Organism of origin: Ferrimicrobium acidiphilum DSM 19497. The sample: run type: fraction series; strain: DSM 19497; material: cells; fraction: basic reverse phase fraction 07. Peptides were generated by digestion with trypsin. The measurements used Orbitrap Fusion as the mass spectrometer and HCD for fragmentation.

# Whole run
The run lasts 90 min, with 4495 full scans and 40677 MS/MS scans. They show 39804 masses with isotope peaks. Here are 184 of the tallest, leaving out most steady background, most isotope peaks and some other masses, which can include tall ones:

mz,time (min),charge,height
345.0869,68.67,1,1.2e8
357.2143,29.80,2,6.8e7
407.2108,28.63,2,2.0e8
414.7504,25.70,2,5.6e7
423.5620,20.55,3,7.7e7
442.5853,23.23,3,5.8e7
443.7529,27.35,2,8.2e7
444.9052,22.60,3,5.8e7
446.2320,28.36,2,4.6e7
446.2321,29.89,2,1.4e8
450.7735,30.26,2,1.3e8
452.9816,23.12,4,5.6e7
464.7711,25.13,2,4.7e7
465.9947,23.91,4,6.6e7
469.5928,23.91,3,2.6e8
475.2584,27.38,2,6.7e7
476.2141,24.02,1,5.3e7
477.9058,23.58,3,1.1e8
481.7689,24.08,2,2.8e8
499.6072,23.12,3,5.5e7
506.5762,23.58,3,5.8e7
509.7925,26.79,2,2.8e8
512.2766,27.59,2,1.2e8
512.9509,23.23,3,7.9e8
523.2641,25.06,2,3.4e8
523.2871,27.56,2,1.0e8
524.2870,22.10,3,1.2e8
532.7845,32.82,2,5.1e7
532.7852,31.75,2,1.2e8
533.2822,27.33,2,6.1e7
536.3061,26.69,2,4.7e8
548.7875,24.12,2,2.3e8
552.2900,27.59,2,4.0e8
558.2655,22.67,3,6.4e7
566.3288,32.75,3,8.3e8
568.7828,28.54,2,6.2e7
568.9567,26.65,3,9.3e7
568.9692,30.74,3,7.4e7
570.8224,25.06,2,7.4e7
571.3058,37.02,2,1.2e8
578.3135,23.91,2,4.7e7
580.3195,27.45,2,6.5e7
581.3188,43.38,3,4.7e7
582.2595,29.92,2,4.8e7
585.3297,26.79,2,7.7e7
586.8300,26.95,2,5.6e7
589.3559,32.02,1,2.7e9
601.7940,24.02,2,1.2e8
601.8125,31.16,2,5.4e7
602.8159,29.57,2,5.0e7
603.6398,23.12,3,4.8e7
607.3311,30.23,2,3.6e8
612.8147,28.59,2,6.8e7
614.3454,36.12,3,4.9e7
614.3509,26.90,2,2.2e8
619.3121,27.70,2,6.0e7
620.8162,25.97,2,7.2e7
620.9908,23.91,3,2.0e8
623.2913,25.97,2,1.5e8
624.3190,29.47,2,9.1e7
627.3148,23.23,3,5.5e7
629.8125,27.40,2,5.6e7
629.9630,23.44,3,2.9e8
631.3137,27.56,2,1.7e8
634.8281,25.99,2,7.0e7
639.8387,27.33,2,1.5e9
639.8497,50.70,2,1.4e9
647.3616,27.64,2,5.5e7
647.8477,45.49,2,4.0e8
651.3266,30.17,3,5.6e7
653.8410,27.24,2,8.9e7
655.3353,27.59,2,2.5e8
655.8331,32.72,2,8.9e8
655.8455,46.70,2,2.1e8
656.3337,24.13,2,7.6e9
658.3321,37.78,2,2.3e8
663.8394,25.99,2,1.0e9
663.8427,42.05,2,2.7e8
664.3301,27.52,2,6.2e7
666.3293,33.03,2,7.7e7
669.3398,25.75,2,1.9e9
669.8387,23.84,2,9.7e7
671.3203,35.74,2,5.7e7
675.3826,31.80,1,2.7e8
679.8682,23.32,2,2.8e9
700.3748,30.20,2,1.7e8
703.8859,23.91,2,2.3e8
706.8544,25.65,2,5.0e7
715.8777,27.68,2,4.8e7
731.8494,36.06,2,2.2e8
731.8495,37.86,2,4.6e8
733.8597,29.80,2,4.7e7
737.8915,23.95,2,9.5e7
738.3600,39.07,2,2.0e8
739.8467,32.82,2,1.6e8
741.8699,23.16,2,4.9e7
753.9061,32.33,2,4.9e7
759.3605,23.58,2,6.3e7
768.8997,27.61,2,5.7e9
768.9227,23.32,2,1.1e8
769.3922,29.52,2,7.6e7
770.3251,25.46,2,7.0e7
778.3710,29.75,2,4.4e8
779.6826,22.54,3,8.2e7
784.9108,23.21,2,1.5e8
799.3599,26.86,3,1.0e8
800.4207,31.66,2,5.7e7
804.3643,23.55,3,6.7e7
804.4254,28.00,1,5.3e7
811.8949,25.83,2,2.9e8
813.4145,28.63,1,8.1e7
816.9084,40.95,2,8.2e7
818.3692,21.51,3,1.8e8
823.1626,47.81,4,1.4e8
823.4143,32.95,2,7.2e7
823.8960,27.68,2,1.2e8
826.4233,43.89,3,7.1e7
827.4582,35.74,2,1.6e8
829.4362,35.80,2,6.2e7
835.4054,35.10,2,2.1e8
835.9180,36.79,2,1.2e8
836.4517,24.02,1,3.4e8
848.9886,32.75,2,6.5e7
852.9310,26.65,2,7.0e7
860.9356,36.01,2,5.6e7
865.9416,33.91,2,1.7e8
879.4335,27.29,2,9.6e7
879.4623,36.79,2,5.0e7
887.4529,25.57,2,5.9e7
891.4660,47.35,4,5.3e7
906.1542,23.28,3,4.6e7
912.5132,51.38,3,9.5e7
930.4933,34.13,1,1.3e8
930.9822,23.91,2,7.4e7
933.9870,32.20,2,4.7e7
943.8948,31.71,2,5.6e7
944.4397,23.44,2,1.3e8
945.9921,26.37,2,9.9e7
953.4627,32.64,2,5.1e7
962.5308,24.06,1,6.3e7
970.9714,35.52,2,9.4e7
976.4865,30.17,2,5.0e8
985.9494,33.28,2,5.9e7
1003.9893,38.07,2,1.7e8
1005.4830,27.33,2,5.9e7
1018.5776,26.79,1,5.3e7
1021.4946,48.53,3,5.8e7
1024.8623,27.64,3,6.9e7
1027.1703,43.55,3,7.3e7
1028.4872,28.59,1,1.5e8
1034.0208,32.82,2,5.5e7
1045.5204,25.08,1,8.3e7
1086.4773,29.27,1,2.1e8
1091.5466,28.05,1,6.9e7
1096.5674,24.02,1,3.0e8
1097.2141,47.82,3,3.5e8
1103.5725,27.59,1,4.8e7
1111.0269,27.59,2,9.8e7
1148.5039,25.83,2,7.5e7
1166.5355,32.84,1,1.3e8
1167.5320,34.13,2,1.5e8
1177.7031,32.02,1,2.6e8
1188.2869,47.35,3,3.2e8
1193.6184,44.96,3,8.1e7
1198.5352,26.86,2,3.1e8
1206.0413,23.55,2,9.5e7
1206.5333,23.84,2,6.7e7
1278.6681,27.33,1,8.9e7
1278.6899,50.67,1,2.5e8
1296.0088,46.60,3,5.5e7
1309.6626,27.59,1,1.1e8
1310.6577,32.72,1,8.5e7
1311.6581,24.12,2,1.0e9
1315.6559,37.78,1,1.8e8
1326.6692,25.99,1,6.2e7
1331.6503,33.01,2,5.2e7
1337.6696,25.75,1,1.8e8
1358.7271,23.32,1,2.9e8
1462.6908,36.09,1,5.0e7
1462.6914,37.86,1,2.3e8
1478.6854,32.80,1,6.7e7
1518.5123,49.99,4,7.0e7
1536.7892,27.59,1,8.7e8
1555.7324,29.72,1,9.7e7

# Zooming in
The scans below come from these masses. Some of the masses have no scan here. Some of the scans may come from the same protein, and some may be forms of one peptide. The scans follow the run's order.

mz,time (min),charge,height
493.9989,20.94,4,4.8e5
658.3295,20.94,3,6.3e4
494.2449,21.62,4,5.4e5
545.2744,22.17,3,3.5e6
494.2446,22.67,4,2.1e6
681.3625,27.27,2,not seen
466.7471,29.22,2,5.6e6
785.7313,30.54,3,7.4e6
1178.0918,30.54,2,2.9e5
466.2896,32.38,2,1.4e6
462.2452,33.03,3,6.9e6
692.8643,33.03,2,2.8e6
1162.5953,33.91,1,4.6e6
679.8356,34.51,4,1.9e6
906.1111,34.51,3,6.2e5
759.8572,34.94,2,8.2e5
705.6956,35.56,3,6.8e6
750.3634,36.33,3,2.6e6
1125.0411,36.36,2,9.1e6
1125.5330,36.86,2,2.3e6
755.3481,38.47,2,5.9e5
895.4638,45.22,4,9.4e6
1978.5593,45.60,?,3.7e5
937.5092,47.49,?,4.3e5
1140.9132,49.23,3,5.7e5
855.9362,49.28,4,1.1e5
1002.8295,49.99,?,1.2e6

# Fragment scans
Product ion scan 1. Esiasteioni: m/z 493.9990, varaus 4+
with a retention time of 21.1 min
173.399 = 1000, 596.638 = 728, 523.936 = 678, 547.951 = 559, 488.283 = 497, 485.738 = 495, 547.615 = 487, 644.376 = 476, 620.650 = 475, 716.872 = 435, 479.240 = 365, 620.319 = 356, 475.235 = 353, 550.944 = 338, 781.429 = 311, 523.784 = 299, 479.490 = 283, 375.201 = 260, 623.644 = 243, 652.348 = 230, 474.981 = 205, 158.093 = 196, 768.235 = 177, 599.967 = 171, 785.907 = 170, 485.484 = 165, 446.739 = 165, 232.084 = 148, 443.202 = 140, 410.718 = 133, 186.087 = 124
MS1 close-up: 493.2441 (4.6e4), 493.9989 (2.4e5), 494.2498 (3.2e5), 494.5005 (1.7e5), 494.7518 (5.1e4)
Best match: NAFAHESGIHQHGVLAER
P(correct): 0.99
Source protein: 2-isopropylmalate synthase (leuA1, A0A0D8FWY0)
Annotated peaks:
  158.093 a2
  186.087 b2
  375.201 y3
  446.739 y8-NH3²⁺
  488.283 y4
  523.784 y9²⁺
  523.936 y14³⁺
  547.615 y15³⁺
  547.951 y15³⁺ iso1
  596.638 y16³⁺
  620.319 y17³⁺
  620.650 y17³⁺ iso1
  644.376 y6
  652.348 y12²⁺
  716.872 y13²⁺
  781.429 y7

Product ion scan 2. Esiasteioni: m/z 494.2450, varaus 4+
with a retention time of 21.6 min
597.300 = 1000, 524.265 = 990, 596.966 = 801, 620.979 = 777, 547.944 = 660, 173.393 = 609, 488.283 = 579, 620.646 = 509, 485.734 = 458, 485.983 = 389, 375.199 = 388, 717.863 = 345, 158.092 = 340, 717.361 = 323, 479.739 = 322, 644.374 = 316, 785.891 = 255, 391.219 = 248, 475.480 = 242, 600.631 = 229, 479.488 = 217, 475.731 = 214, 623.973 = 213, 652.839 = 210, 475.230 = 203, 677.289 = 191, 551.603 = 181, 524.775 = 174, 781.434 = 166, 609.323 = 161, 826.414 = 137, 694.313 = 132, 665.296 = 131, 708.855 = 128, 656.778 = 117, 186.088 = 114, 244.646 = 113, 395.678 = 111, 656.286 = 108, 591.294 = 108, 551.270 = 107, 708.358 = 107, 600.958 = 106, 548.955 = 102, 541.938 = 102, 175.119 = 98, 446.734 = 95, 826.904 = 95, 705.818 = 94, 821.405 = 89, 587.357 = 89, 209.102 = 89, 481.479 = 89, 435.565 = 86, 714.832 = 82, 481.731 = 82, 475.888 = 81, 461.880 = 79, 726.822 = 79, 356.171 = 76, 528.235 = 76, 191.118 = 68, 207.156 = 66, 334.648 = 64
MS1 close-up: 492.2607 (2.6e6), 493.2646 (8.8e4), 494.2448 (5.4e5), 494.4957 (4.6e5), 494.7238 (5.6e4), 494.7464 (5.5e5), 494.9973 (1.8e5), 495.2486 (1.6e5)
Relative to scan 1, this peptide measures about 0.98 Da heavier. The peaks in common include that scan's b2, y3, y4, y6 and y7. Moved by the same mass, divided by the ion's charge: that scan's y9²⁺ to 524.265, y12²⁺ to 652.839, y13²⁺ to 717.361, y15³⁺ to 547.944, y16³⁺ to 596.966.
Best match: NAFAHESGIHQ[+0.9840]HGVLAER
P(correct): 0.95
Source protein: 2-isopropylmalate synthase (leuA1, A0A0D8FWY0)
Annotated peaks:
  158.092 a2
  175.119 y1
  186.088 b2
  209.102 internal-AH
  244.646 y4²⁺
  356.171 internal-FAH
  375.199 y3
  391.219 y7²⁺
  435.565 y12³⁺
  446.734 y8-H2O²⁺
  488.283 y4
  524.265 y9²⁺
  547.944 y15³⁺
  587.357 y5
  596.966 y16³⁺
  597.300 y16³⁺ iso1
  609.323 y11²⁺
  620.646 y17³⁺
  620.979 y17³⁺ iso1
  644.374 y6
  652.839 y12²⁺
  694.313 b13²⁺
  708.358 y13-H2O²⁺
  708.855 y13-NH3²⁺
  717.361 y13²⁺
  717.863 y13²⁺ iso1
  781.434 y7
  785.891 y14²⁺
  821.405 y15²⁺
  826.904 b16-H2O²⁺

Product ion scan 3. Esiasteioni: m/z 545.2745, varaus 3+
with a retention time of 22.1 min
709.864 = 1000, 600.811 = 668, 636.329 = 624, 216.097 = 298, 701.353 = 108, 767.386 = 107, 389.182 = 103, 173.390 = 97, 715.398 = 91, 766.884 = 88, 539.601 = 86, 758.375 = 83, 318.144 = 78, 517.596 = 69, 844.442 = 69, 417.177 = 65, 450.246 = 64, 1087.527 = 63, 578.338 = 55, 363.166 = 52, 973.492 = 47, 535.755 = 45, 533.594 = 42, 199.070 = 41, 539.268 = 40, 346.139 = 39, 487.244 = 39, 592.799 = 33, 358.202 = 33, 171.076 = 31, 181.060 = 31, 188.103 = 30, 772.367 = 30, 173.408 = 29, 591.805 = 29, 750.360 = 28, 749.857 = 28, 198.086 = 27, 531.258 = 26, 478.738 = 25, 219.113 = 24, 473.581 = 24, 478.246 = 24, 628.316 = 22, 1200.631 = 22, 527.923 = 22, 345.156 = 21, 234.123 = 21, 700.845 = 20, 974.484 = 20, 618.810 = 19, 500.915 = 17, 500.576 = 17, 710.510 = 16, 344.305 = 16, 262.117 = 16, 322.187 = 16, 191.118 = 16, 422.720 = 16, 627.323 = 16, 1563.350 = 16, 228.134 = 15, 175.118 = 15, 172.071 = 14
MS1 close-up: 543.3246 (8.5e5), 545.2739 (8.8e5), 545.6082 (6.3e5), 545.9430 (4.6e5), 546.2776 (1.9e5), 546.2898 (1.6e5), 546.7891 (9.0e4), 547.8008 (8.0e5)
Best match: TNFALNEEHKQFR
P(correct): 0.99
Source protein: Acyl-CoA dehydrogenase (acdA3, A0A0D8FWK1)
Annotated peaks:
  175.118 y1
  188.103 a2
  191.118 internal-FA-CO
  198.086 b2-H2O
  199.070 b2-NH3
  216.097 b2
  219.113 internal-FA
  228.134 internal-LN
  234.123 internal-NF-CO
  262.117 internal-NF
  322.187 y2
  345.156 b3-H2O
  346.139 b3-NH3
  358.202 y5²⁺
  363.166 b3
  417.177 b4-NH3
  422.720 y6²⁺
  450.246 y3
  478.246 y7-H2O²⁺
  478.738 y7-NH3²⁺
  487.244 y7²⁺
  535.755 y8-NH3²⁺
  539.268 precursor-H2O³⁺
  539.601 precursor-NH3³⁺
  578.338 y4
  591.805 y9-H2O²⁺
  592.799 b10²⁺
  600.811 y9²⁺
  627.323 y10-H2O²⁺
  636.329 y10²⁺
  700.845 y11-H2O²⁺
  701.353 y11-NH3²⁺
  709.864 y11²⁺
  715.398 y5
  758.375 y12-NH3²⁺
  766.884 y12²⁺
  767.386 y12²⁺ iso1
  772.367 b7-H2O
  844.442 y6
  973.492 y7
  1087.527 y8
  1200.631 y9

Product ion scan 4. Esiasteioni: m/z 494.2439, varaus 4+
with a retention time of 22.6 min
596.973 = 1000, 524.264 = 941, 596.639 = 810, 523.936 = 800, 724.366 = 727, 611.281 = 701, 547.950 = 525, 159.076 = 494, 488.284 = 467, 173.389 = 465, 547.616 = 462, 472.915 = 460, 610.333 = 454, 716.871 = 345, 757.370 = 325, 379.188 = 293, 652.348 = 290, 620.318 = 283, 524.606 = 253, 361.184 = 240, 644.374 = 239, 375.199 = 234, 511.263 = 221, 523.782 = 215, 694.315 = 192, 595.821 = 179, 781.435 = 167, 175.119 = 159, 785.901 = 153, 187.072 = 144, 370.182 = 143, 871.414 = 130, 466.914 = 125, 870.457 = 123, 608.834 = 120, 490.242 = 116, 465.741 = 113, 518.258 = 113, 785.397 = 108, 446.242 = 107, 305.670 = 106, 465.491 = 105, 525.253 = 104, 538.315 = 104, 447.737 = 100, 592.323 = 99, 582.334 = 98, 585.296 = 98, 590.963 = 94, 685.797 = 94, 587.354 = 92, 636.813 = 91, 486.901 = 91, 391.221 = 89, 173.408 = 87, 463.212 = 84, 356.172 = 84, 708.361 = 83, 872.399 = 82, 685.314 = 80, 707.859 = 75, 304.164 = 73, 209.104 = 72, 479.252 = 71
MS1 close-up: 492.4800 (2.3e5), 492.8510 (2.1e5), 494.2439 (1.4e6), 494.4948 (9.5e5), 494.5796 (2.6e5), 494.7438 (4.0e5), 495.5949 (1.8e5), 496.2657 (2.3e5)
Same precursor as scan 2. A modification may sit on another residue here, which would move the fragments between the two sites. The peaks in common include that scan's b13²⁺, y1, y3, y4, y5, y6, y7 and y7²⁺.
Best match: N[+0.9840]AFAHESGIHQHGVLAER
P(correct): 0.95
Source protein: 2-isopropylmalate synthase (leuA1, A0A0D8FWY0)
Annotated peaks:
  159.076 a2
  175.119 y1
  187.072 b2
  209.104 internal-AH
  304.164 y2
  356.172 internal-FAH
  375.199 y3
  391.221 y7²⁺
  446.242 y8-H2O²⁺
  463.212 b13³⁺
  465.491 y17⁴⁺
  465.741 y17⁴⁺ iso1
  488.284 y4
  523.782 y9²⁺
  523.936 y14³⁺
  547.616 y15³⁺
  547.950 y15³⁺ iso1
  587.354 y5
  596.639 y16³⁺
  596.973 y16³⁺ iso1
  608.834 y11²⁺
  620.318 y17³⁺
  644.374 y6
  652.348 y12²⁺
  685.314 b13-H2O²⁺
  685.797 b13-NH3²⁺
  694.315 b13²⁺
  707.859 y13-H2O²⁺
  708.361 y13-NH3²⁺
  716.871 y13²⁺
  781.435 y7
  785.397 y14²⁺
  785.901 y14²⁺ iso1

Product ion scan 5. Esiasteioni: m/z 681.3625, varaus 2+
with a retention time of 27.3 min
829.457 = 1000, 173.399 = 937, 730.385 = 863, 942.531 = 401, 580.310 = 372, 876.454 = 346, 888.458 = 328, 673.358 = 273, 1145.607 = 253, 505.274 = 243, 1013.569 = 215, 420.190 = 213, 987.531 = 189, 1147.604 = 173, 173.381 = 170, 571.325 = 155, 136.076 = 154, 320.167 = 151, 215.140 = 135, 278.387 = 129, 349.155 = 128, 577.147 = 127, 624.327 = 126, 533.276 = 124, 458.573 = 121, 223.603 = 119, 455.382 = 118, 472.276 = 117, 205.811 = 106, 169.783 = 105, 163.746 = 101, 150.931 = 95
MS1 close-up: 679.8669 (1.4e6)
Best match: YGQAIVGGAEAAVR
P(correct): 0.90
Source protein: Glycogen synthase (FEAC_27250, A0A0D8FQW7)
Annotated peaks:
  136.076 imm. Y
  349.155 b3
  420.190 b4
  533.276 b5
  571.325 y12²⁺
  673.358 y7
  730.385 y8
  829.457 y9
  942.531 y10
  1013.569 y11

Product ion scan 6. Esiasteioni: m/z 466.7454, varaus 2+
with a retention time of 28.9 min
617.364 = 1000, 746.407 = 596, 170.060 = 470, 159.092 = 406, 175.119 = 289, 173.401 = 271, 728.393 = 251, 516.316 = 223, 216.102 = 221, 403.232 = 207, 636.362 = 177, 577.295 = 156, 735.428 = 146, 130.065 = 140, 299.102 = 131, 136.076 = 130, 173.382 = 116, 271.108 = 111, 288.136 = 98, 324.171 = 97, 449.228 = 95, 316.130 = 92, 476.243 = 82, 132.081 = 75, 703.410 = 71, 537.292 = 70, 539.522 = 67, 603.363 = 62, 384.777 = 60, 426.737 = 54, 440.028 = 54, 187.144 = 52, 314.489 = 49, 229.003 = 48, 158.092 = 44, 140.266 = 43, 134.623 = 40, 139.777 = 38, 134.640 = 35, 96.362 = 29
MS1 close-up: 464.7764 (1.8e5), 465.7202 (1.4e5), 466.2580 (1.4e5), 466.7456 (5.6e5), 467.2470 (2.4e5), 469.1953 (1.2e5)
Best match: WETIIDR
P(correct): 0.99
Source protein: Glycogen synthase (FEAC_27250, A0A0D8FQW7)
Annotated peaks:
  158.092 y1-NH3
  159.092 imm. W
  175.119 y1
  288.136 a2
  316.130 b2
  403.232 y3
  516.316 y4
  617.364 y5
  728.393 y6-H2O
  746.407 y6

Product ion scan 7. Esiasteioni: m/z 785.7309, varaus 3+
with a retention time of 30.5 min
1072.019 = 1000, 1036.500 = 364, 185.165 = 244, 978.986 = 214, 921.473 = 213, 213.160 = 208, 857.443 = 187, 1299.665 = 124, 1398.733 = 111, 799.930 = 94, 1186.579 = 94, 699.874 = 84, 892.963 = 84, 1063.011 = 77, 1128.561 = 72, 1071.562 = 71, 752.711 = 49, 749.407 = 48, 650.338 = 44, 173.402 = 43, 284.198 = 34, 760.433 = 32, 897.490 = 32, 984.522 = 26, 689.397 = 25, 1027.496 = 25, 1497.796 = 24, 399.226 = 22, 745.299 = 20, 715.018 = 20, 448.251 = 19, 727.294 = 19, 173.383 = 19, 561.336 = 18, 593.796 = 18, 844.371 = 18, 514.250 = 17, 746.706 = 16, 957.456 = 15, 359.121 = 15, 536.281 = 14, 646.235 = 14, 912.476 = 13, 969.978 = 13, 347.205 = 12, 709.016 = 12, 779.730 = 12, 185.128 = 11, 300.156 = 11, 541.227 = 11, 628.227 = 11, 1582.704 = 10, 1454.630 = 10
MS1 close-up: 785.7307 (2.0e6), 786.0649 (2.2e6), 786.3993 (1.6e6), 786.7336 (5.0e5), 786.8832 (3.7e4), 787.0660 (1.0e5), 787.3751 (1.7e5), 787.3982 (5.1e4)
Best match: VLADDGADTVVLDSSHAQLTTAR
P(correct): 0.99
Source protein: Ubiquinone/menaquinone biosynthesis C-methyltransferase UbiE (ubiE2, A0A0D8FUA6)
Annotated peaks:
  185.128 internal-LA
  185.165 a2
  213.160 b2
  284.198 b3
  300.156 internal-LAD
  347.205 y3
  359.121 internal-ADDG
  399.226 b4
  448.251 y4
  514.250 b5
  536.281 y10²⁺
  561.336 y5
  593.796 y11²⁺
  650.338 y12²⁺
  689.397 y6
  699.874 y13²⁺
  715.018 y21³⁺
  749.407 y14²⁺
  752.711 y22³⁺
  760.433 y7
  779.730 precursor-H2O³⁺
  799.930 y15²⁺
  857.443 y16²⁺
  892.963 y17²⁺
  897.490 y8
  912.476 y18-H2O²⁺
  921.473 y18²⁺
  957.456 b10
  969.978 y19-H2O²⁺
  978.986 y19²⁺
  984.522 y9
  1027.496 y20-H2O²⁺
  1036.500 y20²⁺
  1063.011 y21-H2O²⁺
  1071.562 y10
  1072.019 y21²⁺
  1128.561 y22²⁺
  1186.579 y11
  1299.665 y12
  1398.733 y13
  1497.796 y14

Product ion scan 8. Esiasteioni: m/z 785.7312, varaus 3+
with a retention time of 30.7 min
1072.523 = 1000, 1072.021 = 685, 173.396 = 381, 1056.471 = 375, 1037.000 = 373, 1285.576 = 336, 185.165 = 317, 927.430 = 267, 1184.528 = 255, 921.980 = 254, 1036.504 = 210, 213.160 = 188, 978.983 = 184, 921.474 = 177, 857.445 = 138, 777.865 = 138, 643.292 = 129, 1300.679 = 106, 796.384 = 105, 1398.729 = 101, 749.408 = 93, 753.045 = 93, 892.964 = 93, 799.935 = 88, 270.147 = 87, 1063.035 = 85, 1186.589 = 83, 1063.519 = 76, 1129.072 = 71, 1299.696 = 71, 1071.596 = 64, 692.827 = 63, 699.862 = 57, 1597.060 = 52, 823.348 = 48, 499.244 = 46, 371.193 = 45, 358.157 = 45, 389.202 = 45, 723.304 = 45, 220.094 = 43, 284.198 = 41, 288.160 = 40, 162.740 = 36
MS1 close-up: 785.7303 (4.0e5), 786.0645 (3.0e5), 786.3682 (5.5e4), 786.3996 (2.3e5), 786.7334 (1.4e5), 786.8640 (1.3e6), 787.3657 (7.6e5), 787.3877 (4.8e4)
The same precursor as scan 7 and at about the same time. The peaks in common include that scan's y14²⁺, y15²⁺, y16²⁺, y17²⁺, y18²⁺, y19²⁺, y20²⁺ and y21²⁺.
Best match: VLADDGADTVVLDSSHAQLTTAR
P(correct): 0.90
Source protein: Ubiquinone/menaquinone biosynthesis C-methyltransferase UbiE (ubiE2, A0A0D8FUA6)
Annotated peaks:
  185.165 a2
  213.160 b2
  284.198 b3
  749.408 y14²⁺
  799.935 y15²⁺
  857.445 y16²⁺
  892.964 y17²⁺
  921.474 y18²⁺
  921.980 y18²⁺ iso1
  978.983 y19²⁺
  1036.504 y20²⁺
  1037.000 y20²⁺ iso1
  1063.519 y21-NH3²⁺
  1072.021 y21²⁺
  1072.523 y21²⁺ iso1
  1186.589 y11
  1398.729 y13

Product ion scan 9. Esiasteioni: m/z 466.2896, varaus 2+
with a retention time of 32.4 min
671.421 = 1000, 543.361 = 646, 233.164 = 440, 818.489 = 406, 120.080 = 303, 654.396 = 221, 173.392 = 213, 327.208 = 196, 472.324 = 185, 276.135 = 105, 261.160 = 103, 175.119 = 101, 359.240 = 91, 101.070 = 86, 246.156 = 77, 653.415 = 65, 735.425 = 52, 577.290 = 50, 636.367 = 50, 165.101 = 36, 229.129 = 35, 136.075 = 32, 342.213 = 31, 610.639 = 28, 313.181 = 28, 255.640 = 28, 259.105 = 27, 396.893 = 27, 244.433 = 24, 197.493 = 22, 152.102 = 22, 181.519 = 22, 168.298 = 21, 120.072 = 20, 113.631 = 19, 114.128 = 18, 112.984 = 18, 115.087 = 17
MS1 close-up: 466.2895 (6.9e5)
Best match: IFQALLAR
P(correct): 0.99
Source protein: DUF4268 domain-containing protein (FEAC_03630, A0A0D8FXP1)
Annotated peaks:
  101.070 imm. Q
  120.080 imm. F
  175.119 y1
  229.129 y2-NH3
  233.164 a2
  246.156 y2
  261.160 b2
  276.135 internal-FQ
  342.213 y3-NH3
  359.240 y3
  472.324 y4
  543.361 y5
  654.396 y6-NH3
  671.421 y6
  818.489 y7

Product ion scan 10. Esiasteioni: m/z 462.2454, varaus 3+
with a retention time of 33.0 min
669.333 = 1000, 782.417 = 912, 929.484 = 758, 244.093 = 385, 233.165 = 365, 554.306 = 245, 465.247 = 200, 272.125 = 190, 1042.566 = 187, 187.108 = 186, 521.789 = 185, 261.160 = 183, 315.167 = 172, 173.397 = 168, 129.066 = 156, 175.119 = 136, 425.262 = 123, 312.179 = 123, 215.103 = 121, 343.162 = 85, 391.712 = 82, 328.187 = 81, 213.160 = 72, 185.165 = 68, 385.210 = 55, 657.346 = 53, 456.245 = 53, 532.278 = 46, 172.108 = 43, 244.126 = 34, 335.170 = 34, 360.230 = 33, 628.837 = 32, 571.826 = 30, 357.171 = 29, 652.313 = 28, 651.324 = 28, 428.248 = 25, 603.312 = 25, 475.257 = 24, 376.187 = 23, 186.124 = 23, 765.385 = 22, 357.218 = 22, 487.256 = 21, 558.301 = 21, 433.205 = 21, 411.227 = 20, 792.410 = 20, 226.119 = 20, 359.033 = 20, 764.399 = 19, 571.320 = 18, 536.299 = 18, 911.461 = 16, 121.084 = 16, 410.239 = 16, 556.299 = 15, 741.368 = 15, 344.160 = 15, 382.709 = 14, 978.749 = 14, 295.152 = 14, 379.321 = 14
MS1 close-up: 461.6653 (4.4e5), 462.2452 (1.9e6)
Best match: AGDVLFIDEIHR
P(correct): 0.99
Source protein: Holliday junction branch migration complex subunit RuvB (ruvB, A0A0D8FXB2)
Annotated peaks:
  129.066 b2
  175.119 y1
  185.165 internal-VL-CO
  187.108 internal-DV-CO
  213.160 internal-VL
  215.103 internal-DV
  233.165 internal-LF-CO
  244.093 b3
  261.160 internal-LF
  272.125 internal-GDV
  295.152 y2-NH3
  312.179 y2
  315.167 a4
  328.187 internal-DVL
  335.170 y5²⁺
  343.162 b4
  360.230 internal-VLF
  376.187 internal-FID
  382.709 y6-H2O²⁺
  385.210 internal-GDVL
  391.712 y6²⁺
  425.262 y3
  428.248 a5
  456.245 b5
  465.247 y7²⁺
  475.257 internal-DVLF
  521.789 y8²⁺
  536.299 y4-H2O
  554.306 y4
  571.320 y9²⁺
  603.312 b6
  628.837 y10²⁺
  651.324 y5-H2O
  657.346 y11²⁺
  669.333 y5
  764.399 y6-H2O
  765.385 y6-NH3
  782.417 y6
  929.484 y7
  1042.566 y8

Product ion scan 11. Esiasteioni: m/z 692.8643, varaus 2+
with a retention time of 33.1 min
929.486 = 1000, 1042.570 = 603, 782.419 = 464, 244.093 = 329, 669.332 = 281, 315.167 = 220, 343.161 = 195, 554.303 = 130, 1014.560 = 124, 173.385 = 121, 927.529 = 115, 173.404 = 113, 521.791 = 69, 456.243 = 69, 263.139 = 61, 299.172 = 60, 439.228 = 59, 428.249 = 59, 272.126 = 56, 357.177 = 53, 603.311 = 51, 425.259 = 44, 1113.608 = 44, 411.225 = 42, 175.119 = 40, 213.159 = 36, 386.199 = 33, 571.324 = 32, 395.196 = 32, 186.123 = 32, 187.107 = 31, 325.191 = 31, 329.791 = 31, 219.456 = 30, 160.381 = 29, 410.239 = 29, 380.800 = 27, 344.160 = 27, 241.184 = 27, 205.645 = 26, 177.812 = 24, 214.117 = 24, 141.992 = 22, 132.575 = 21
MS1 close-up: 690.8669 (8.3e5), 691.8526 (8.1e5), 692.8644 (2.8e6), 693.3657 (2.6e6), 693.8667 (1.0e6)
The same neutral mass as scan 10, at another charge and at about the same time. Shared peaks include scan 10's y3, y4, y5, y6, y7, y8, y8²⁺ and y9²⁺.
Best match: AGDVLFIDEIHR
P(correct): 0.99
Source protein: Holliday junction branch migration complex subunit RuvB (ruvB, A0A0D8FXB2)
Annotated peaks:
  175.119 y1
  213.159 internal-VL
  244.093 b3
  272.126 internal-GDV
  315.167 a4
  343.161 b4
  425.259 y3
  428.249 a5
  456.243 b5
  521.791 y8²⁺
  554.303 y4
  571.324 y9²⁺
  603.311 b6
  669.332 y5
  782.419 y6
  929.486 y7
  1042.570 y8

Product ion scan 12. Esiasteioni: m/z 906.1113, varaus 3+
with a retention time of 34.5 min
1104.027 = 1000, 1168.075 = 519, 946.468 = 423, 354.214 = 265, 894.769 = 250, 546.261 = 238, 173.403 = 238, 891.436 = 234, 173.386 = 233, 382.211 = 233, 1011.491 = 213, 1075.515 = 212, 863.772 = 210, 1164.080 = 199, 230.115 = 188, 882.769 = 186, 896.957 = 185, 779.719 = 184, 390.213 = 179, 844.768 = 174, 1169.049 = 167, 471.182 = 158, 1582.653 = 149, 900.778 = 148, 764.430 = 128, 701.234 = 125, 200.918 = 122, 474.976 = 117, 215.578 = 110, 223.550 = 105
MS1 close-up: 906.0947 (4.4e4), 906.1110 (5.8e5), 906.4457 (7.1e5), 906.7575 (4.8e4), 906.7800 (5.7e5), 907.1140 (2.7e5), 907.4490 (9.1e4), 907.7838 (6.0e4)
Best match: AGGPVKGEEPYAQLIDDVTRDDQSR
P(correct): 0.90
Source protein: Glucose-6-phosphate 1-dehydrogenase (zwf1, A0A0D8FXE6)
Annotated peaks:
  354.214 a5
  382.211 b5
  390.213 y3
  546.261 y9²⁺
  946.468 y16²⁺
  1075.515 y18²⁺
  1104.027 y19²⁺
  1164.080 b22²⁺
  1168.075 y20²⁺

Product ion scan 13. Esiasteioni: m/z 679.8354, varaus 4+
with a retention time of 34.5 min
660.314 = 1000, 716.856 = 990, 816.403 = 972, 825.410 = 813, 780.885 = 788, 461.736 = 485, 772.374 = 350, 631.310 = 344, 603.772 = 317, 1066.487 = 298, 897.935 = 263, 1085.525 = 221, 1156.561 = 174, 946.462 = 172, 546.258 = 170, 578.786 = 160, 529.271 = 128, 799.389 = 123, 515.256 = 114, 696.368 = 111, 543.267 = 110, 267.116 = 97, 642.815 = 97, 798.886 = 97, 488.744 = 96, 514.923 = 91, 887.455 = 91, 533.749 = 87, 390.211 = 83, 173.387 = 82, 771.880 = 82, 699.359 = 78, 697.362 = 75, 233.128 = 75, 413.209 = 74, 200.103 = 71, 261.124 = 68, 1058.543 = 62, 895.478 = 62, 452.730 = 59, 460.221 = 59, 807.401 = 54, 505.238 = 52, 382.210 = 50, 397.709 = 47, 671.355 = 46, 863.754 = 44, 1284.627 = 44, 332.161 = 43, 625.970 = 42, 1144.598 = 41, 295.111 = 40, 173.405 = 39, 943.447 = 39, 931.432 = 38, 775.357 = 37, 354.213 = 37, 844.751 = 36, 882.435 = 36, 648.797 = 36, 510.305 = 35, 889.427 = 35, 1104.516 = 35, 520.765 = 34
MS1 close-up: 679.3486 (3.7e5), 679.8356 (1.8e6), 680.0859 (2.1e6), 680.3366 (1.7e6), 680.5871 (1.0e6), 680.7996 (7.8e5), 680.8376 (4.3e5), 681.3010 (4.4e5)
The same neutral mass as scan 12, in a different charge state and at about the same time. Shared peaks include that scan's b5, y3, y9²⁺ and y16²⁺.
Best match: AGGPVKGEEPYAQLIDDVTRDDQSR
P(correct): 0.99
Source protein: Glucose-6-phosphate 1-dehydrogenase (zwf1, A0A0D8FXE6)
Annotated peaks:
  200.103 internal-AQ
  233.128 internal-PY-CO
  261.124 internal-PY
  332.161 internal-PYA
  354.213 a5
  382.210 b5
  390.211 y3
  413.209 b9²⁺
  452.730 b10-H2O²⁺
  460.221 internal-PYAQ
  461.736 b10²⁺
  488.744 y8²⁺
  505.238 y4
  510.305 b6
  543.267 b11²⁺
  546.258 y9²⁺
  578.786 b12²⁺
  603.772 y10²⁺
  631.310 y16³⁺
  642.815 b13²⁺
  660.314 y11²⁺
  696.368 b8
  699.359 b14²⁺
  716.856 y12²⁺
  771.880 y13-H2O²⁺
  772.374 y13-NH3²⁺
  780.885 y13²⁺
  807.401 b9-H2O
  816.403 y14²⁺
  825.410 b9
  882.435 y24³⁺
  889.427 y15-NH3²⁺
  897.935 y15²⁺
  946.462 y16²⁺
  1085.525 b11
  1156.561 b12
  1284.627 b13

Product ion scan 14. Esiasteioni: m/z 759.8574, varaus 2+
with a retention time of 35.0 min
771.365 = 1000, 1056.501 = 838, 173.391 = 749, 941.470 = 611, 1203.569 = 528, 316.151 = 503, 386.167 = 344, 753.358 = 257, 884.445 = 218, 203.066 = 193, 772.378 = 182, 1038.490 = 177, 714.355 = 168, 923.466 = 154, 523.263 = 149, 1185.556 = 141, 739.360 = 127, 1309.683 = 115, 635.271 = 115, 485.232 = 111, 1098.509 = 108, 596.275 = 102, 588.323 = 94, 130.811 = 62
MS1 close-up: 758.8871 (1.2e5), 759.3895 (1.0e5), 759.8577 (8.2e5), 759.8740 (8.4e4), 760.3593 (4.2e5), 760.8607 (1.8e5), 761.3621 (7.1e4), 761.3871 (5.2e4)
Best match: SDLFDGLGTQVHTE
P(correct): 0.99
Source protein: 2-isopropylmalate synthase (leuA1, A0A0D8FWY0)
Annotated peaks:
  203.066 b2
  316.151 b3
  386.167 y3
  485.232 y4
  596.275 y5-NH3
  635.271 b6
  753.358 y7-H2O
  771.365 y7
  884.445 y8
  923.466 y9-H2O
  941.470 y9
  1038.490 y10-H2O
  1056.501 y10
  1185.556 y11-H2O
  1203.569 y11

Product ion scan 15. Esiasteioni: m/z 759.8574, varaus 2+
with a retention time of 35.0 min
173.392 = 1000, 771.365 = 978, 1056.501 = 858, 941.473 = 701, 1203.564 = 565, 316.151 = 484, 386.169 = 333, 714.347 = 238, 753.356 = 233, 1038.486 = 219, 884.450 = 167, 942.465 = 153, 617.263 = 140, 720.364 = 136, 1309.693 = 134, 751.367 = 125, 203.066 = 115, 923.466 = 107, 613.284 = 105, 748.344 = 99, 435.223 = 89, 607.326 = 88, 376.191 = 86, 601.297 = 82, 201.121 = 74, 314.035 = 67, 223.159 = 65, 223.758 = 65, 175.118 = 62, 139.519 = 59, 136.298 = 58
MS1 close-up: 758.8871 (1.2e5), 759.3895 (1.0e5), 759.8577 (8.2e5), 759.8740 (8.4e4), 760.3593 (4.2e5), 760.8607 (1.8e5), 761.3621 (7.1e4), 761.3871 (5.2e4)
Same precursor as scan 14 and at about the same time. Recurring here: scan 14's b2, b3, y3, y7, y8, y9, y10 and y11.
Best match: SDLFDGLGTQVHTE
P(correct): 0.99
Source protein: 2-isopropylmalate synthase (leuA1, A0A0D8FWY0)
Annotated peaks:
  203.066 b2
  316.151 b3
  376.191 internal-DLF
  386.169 y3
  617.263 b6-H2O
  714.347 y6
  748.344 b7
  753.356 y7-H2O
  771.365 y7
  884.450 y8
  923.466 y9-H2O
  941.473 y9
  1038.486 y10-H2O
  1056.501 y10
  1203.564 y11

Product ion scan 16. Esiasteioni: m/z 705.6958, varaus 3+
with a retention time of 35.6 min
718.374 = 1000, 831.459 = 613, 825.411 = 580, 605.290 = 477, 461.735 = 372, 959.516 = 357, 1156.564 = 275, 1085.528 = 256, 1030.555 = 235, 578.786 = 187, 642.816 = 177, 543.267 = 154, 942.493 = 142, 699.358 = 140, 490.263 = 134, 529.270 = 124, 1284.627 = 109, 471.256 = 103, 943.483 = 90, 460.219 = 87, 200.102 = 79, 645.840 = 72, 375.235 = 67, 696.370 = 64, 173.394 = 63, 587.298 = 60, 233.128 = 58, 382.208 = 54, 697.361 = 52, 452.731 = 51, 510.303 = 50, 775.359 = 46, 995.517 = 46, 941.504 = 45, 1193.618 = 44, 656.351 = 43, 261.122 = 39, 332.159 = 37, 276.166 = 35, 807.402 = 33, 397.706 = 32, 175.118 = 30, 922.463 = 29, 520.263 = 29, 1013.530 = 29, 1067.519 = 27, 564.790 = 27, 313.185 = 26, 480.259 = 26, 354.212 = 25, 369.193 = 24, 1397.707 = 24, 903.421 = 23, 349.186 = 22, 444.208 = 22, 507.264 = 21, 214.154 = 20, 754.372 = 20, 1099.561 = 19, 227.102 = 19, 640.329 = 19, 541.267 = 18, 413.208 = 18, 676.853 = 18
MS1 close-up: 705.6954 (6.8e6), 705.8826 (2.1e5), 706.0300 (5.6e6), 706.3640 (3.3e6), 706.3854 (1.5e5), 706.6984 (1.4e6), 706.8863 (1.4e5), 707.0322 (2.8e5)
Against scan 13, this peptide measures about 601.25 Da lighter. Recurring here: scan 13's b10²⁺, b11, b11²⁺, b12, b12²⁺, b13, b13²⁺ and b14²⁺. Shifted by that mass, divided by the ion's charge: that scan's y13²⁺ to 480.259 (y8²⁺ here), y16²⁺ to 645.840 (y11²⁺ here).
Best match: AGGPVKGEEPYAQLIDDVTR
P(correct): 0.99
Source protein: Glucose-6-phosphate 1-dehydrogenase (zwf1, A0A0D8FXE6)
Annotated peaks:
  175.118 y1
  200.102 internal-AQ
  227.102 internal-EP
  233.128 internal-PY-CO
  261.122 internal-PY
  276.166 y2
  313.185 internal-AQL
  332.159 internal-PYA
  354.212 a5
  375.235 y3
  382.208 b5
  413.208 b9²⁺
  444.208 internal-KGEE
  452.731 b10-H2O²⁺
  460.219 internal-PYAQ
  461.735 b10²⁺
  471.256 y8-H2O²⁺
  480.259 y8²⁺
  490.263 y4
  507.264 y9-NH3²⁺
  510.303 b6
  543.267 b11²⁺
  578.786 b12²⁺
  605.290 y5
  640.329 internal-PVKGEE
  642.816 b13²⁺
  645.840 y11²⁺
  696.370 b8
  699.358 b14²⁺
  718.374 y6
  807.402 b9-H2O
  825.411 b9
  831.459 y7
  922.463 b10
  941.504 y8-H2O
  942.493 y8-NH3
  959.516 y8
  1013.530 y9-NH3
  1030.555 y9
  1067.519 b11-H2O
  1085.528 b11
  1156.564 b12
  1193.618 y10
  1284.627 b13
  1397.707 b14

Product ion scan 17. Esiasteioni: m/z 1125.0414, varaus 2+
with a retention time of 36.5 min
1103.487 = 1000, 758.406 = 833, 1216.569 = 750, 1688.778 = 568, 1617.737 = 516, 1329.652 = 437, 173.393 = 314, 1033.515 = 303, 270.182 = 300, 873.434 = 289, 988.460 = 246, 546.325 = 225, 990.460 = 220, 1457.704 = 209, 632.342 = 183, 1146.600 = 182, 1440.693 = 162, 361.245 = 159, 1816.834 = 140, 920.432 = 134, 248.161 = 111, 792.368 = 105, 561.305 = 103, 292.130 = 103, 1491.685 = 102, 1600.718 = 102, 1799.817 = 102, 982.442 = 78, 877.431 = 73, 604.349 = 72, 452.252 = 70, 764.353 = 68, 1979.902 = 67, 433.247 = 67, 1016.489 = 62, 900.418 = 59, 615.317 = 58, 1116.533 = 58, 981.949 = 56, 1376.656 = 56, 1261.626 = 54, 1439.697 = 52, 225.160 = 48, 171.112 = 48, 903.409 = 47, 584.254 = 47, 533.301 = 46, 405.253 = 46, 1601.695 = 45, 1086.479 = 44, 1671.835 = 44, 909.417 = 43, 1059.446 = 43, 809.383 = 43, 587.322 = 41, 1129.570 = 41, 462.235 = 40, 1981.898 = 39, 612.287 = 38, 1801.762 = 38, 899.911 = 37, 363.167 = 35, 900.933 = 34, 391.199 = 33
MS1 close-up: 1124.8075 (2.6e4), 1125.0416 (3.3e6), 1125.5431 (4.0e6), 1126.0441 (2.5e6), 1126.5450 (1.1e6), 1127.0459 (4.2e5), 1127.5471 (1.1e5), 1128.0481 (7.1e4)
Best match: GLVYQAC[+57.0215]QLIDDDPDGQLTK
P(correct): 0.99
Source protein: Acyl-CoA dehydrogenase (acdA3, A0A0D8FWK1)
Annotated peaks:
  171.112 b2
  248.161 y2
  270.182 b3
  292.130 internal-YQ
  361.245 y3
  363.167 internal-YQA
  391.199 internal-VYQ
  405.253 a4
  433.247 b4
  462.235 internal-VYQA
  546.325 y5
  561.305 b5
  604.349 a6
  615.317 b6-NH3
  632.342 b6
  758.406 y7
  792.368 b7
  809.383 y14²⁺
  873.434 y8
  899.911 y16-H2O²⁺
  900.418 y16-NH3²⁺
  903.409 b8-NH3
  920.432 b8
  981.949 y17-NH3²⁺
  988.460 y9
  990.460 y17²⁺
  1016.489 b9-NH3
  1033.515 b9
  1103.487 y10
  1116.533 precursor-NH3²⁺
  1129.570 b10-NH3
  1146.600 b10
  1216.569 y11
  1261.626 b11
  1329.652 y12
  1376.656 b12
  1439.697 y13-H2O
  1440.693 y13-NH3
  1457.704 y13
  1491.685 b13
  1600.718 y14-NH3
  1617.737 y14
  1688.778 y15
  1799.817 y16-NH3
  1816.834 y16
  1979.902 y17

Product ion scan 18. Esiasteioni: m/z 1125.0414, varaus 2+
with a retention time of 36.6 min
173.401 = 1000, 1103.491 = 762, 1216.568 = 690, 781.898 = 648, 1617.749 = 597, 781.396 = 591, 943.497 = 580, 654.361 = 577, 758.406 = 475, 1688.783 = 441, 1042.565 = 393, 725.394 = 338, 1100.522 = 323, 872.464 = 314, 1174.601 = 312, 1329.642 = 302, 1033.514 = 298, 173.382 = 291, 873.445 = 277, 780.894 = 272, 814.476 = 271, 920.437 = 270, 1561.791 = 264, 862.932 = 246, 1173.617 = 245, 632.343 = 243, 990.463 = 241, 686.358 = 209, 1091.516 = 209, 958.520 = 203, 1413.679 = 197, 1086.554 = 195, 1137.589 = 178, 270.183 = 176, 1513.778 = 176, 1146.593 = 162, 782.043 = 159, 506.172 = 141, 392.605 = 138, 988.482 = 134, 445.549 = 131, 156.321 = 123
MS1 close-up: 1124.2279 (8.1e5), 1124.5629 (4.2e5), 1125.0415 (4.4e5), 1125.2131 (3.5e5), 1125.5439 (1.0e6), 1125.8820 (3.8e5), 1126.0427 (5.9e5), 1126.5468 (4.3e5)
Same precursor as scan 17 and at about the same time. The peaks in common include that scan's y7, y8, y10, y11, y12, y14, y15 and y17²⁺.
Best match: GLVYQAC[+57.0215]QLIDDDPDGQLTK
P(correct): 0.90
Source protein: Acyl-CoA dehydrogenase (acdA3, A0A0D8FWK1)
Annotated peaks:
  270.183 b3
  632.343 b6
  758.406 y7
  873.445 y8
  920.437 b8
  990.463 y17²⁺
  1033.514 b9
  1103.491 y10
  1146.593 b10
  1216.568 y11
  1329.642 y12
  1617.749 y14
  1688.783 y15

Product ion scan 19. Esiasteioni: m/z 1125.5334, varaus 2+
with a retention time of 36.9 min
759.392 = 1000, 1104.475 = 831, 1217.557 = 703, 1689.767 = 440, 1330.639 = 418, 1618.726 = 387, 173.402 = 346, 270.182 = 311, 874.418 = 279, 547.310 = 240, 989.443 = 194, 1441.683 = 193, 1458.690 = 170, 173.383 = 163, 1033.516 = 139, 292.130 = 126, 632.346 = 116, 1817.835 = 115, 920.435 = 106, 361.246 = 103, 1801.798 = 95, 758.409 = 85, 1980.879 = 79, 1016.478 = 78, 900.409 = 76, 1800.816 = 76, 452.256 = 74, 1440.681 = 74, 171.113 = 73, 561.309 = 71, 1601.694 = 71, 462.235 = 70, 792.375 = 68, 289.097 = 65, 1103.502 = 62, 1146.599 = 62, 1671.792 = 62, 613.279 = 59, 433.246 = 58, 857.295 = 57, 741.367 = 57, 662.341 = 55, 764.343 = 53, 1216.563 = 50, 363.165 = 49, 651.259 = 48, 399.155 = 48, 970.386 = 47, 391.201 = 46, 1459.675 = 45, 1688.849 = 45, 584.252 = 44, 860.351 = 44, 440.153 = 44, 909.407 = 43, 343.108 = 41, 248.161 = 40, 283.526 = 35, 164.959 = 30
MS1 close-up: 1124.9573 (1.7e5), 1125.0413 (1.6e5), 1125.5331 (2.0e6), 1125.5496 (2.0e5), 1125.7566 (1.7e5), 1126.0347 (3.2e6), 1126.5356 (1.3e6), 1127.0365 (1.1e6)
Compared with scan 17, this peptide measures about 0.98 Da heavier. The peaks in common include scan 17's b5, b6, b7, b8, b9, b10, y2 and y3. Shifted by that mass: scan 17's y5 to 547.310, y7 to 759.392, y8 to 874.418, y9 to 989.443, y10 to 1104.475.
Best match: GLVYQAC[+57.0215]QLIDDDPDGQ[+0.9840]LTK
P(correct): 0.95
Source protein: Acyl-CoA dehydrogenase (acdA3, A0A0D8FWK1)
Annotated peaks:
  171.113 b2
  248.161 y2
  270.182 b3
  289.097 internal-C[+57.0215]Q
  292.130 internal-YQ
  361.246 y3
  363.165 internal-YQA
  391.201 internal-VYQ
  433.246 b4
  462.235 internal-VYQA
  547.310 y5
  561.309 b5
  632.346 b6
  662.341 y6
  759.392 y7
  792.375 b7
  874.418 y8
  900.409 y16-H2O²⁺
  909.407 y16²⁺
  920.435 b8
  989.443 y9
  1016.478 b9-NH3
  1033.516 b9
  1104.475 y10
  1146.599 b10
  1217.557 y11
  1330.639 y12
  1440.681 y13-H2O
  1441.683 y13-NH3
  1458.690 y13
  1601.694 y14-NH3
  1618.726 y14
  1689.767 y15
  1800.816 y16-NH3
  1817.835 y16
  1980.879 y17

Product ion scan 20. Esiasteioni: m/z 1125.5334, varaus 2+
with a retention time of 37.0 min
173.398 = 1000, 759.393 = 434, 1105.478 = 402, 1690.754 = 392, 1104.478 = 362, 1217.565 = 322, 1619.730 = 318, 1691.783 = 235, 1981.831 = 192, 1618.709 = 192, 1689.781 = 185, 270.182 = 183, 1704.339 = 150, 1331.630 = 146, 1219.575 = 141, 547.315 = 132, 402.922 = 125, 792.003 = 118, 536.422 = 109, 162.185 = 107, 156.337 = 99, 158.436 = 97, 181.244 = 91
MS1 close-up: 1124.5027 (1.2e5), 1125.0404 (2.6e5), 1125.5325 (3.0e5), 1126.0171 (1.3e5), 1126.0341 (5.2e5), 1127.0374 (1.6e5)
Same precursor as scan 19 and at about the same time. The peaks in common include scan 19's b3, y5, y7, y10, y11 and y15.
Best match: GLVYQAC[+57.0215]QLIDDDPDGQ[+0.9840]LTK
P(correct): 0.85
Runners-up: none of these (prob. 0.15)
Source protein: Acyl-CoA dehydrogenase (acdA3, A0A0D8FWK1)
Annotated peaks:
  270.182 b3
  547.315 y5
  759.393 y7
  1104.478 y10
  1105.478 y10 iso1
  1217.565 y11
  1689.781 y15

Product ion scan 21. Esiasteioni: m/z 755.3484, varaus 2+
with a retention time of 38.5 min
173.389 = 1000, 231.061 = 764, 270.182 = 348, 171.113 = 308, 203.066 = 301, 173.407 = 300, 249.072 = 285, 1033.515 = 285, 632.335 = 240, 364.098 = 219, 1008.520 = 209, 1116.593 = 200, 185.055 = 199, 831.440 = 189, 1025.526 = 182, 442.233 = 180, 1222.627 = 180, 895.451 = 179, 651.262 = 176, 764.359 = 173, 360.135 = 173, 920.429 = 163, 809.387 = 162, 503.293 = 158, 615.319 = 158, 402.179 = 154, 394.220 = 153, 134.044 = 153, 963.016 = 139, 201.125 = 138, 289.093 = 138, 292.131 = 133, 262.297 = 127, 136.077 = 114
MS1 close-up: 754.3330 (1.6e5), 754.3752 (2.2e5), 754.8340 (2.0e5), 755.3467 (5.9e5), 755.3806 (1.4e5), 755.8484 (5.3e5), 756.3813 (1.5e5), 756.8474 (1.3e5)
Compared with scan 17, this peptide measures about 739.39 Da lighter. Shared peaks include that scan's b2, b3, b6, b8 and b9. Shifted by that mass: that scan's y8 to 134.044 (y1 here), y9 to 249.072 (y2 here), y10 to 364.098 (y3 here).
Best match: GLVYQAC[+57.0215]QLIDDD
P(correct): 0.99
Source protein: Acyl-CoA dehydrogenase (acdA3, A0A0D8FWK1)
Annotated peaks:
  134.044 y1
  136.077 imm. Y
  171.113 b2
  231.061 y2-H2O
  249.072 y2
  270.182 b3
  360.135 internal-QAC[+57.0215]
  364.098 y3
  402.179 internal-C[+57.0215]QL
  615.319 b6-NH3
  632.335 b6
  920.429 b8
  1033.515 b9

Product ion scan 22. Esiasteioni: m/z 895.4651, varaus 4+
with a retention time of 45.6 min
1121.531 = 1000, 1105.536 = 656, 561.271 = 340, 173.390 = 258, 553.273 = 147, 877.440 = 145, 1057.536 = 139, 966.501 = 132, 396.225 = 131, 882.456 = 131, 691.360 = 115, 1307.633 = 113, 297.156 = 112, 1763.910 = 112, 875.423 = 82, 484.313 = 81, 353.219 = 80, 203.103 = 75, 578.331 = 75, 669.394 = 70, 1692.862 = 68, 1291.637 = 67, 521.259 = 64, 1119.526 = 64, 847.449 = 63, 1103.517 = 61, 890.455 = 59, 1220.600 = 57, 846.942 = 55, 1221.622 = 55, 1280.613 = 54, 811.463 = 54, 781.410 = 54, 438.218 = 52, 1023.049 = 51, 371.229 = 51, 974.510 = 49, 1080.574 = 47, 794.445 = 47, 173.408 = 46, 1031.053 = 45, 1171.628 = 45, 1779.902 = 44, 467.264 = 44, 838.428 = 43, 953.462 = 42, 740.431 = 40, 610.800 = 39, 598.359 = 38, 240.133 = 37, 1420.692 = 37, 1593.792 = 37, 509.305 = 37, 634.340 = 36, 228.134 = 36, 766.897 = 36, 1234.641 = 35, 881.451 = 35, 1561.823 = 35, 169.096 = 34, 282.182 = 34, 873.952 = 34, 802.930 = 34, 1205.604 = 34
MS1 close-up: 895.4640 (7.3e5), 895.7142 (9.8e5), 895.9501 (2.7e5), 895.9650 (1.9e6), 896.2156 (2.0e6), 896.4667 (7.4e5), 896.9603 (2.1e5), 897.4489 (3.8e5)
Best match: no confident match

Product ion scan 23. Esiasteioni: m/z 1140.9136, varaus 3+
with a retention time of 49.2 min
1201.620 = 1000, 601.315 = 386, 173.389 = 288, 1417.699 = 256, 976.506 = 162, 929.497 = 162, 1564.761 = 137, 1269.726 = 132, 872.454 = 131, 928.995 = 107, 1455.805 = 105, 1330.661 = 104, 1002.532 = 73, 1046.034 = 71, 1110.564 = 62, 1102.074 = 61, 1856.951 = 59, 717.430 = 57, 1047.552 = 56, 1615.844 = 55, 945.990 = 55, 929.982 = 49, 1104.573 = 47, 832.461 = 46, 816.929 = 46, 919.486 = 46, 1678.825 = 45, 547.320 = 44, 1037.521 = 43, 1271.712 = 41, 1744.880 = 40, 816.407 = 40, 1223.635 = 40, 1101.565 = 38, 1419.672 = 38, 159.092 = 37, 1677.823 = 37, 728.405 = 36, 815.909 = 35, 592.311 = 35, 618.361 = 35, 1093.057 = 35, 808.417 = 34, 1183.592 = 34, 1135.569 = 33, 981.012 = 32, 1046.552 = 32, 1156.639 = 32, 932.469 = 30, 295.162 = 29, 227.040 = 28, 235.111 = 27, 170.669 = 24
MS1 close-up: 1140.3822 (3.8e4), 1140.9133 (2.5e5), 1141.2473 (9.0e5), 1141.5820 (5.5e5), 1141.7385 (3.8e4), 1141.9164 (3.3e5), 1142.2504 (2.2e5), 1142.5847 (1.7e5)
Best match: LLRPLFTGEEIWC[+57.0215]QLFSEPGAGSDVASLATR
P(correct): 0.99
Source protein: Acyl-CoA dehydrogenase (acdA2, A0A0D8FYM8)
Annotated peaks:
  159.092 imm. W
  235.111 internal-FS
  547.320 y5
  592.311 y13-H2O²⁺
  601.315 y13²⁺
  618.361 y6
  717.430 y7
  728.405 b12²⁺
  808.417 b13²⁺
  832.461 y8
  872.454 b14²⁺
  919.486 y9
  928.995 b15²⁺
  929.497 b15²⁺ iso1
  976.506 y10
  1002.532 b16²⁺
  1037.521 b17-NH3²⁺
  1046.034 b17²⁺
  1047.552 y11
  1101.565 b18-H2O²⁺
  1102.074 b18-H2O²⁺ iso1
  1104.573 y12
  1110.564 b18²⁺
  1156.639 b10
  1183.592 y13-H2O
  1201.620 y13
  1269.726 b11
  1330.661 y14
  1417.699 y15
  1455.805 b12
  1564.761 y16
  1615.844 b13
  1677.823 y17
  1678.825 y17 iso1
  1856.951 b15

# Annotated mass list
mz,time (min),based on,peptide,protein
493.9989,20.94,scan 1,NAFAHESGIHQHGVLAER,leuA1
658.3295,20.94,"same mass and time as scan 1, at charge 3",NAFAHESGIHQHGVLAER,leuA1
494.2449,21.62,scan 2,NAFAHESGIHQ[+0.9840]HGVLAER,leuA1
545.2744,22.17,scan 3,TNFALNEEHKQFR,acdA3
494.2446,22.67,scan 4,N[+0.9840]AFAHESGIHQHGVLAER,leuA1
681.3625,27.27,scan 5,YGQAIVGGAEAAVR,Glycogen synthase (A0A0D8FQW7)
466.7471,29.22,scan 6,WETIIDR,Glycogen synthase (A0A0D8FQW7)
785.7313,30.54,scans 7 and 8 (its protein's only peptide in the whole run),VLADDGADTVVLDSSHAQLTTAR,ubiE2 (rests on one peptide)
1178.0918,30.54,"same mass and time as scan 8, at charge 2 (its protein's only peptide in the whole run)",VLADDGADTVVLDSSHAQLTTAR,ubiE2 (rests on one peptide)
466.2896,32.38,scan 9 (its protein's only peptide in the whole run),IFQALLAR,DUF4268 domain-containing protein (A0A0D8FXP1) (rests on one peptide)
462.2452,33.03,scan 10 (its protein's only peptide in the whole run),AGDVLFIDEIHR,ruvB (rests on one peptide)
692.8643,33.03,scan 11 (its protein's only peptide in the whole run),AGDVLFIDEIHR,ruvB (rests on one peptide)
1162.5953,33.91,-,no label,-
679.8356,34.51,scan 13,AGGPVKGEEPYAQLIDDVTRDDQSR,zwf1
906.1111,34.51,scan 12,AGGPVKGEEPYAQLIDDVTRDDQSR,zwf1
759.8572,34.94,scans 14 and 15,SDLFDGLGTQVHTE,leuA1
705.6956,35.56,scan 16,AGGPVKGEEPYAQLIDDVTR,zwf1
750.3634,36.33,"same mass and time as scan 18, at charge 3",GLVYQAC[+57.0215]QLIDDDPDGQLTK,acdA3
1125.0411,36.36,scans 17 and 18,GLVYQAC[+57.0215]QLIDDDPDGQLTK,acdA3
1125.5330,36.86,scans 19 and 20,GLVYQAC[+57.0215]QLIDDDPDGQ[+0.9840]LTK,acdA3
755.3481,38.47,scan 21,GLVYQAC[+57.0215]QLIDDD,acdA3
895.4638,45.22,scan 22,no label,-
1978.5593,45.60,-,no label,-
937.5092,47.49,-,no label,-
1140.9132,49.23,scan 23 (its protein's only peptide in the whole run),LLRPLFTGEEIWC[+57.0215]QLFSEPGAGSDVASLATR,acdA2 (rests on one peptide)
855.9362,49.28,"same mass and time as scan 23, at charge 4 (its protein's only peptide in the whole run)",LLRPLFTGEEIWC[+57.0215]QLFSEPGAGSDVASLATR,acdA2 (rests on one peptide)
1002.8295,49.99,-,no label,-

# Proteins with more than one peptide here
- Scans 1, 2, 4, 14 and 15: 2 peptides of 2-isopropylmalate synthase (leuA1, A0A0D8FWY0). These scans cover residues 250-263 and 290-307 of its 511 residues.
- Scans 3, 17, 18, 19, 20 and 21: 3 peptides of Acyl-CoA dehydrogenase (acdA3, A0A0D8FWK1). These scans cover residues 22-34 and 316-335 of its 402 residues.
- Scans 5 and 6: 2 peptides of Glycogen synthase (FEAC_27250, A0A0D8FQW7). These scans cover residues 10-23 and 368-374 of its 380 residues.
- Scans 12, 13 and 16: 2 peptides of Glucose-6-phosphate 1-dehydrogenase (zwf1, A0A0D8FXE6). These scans cover residues 384-408 of its 455 residues.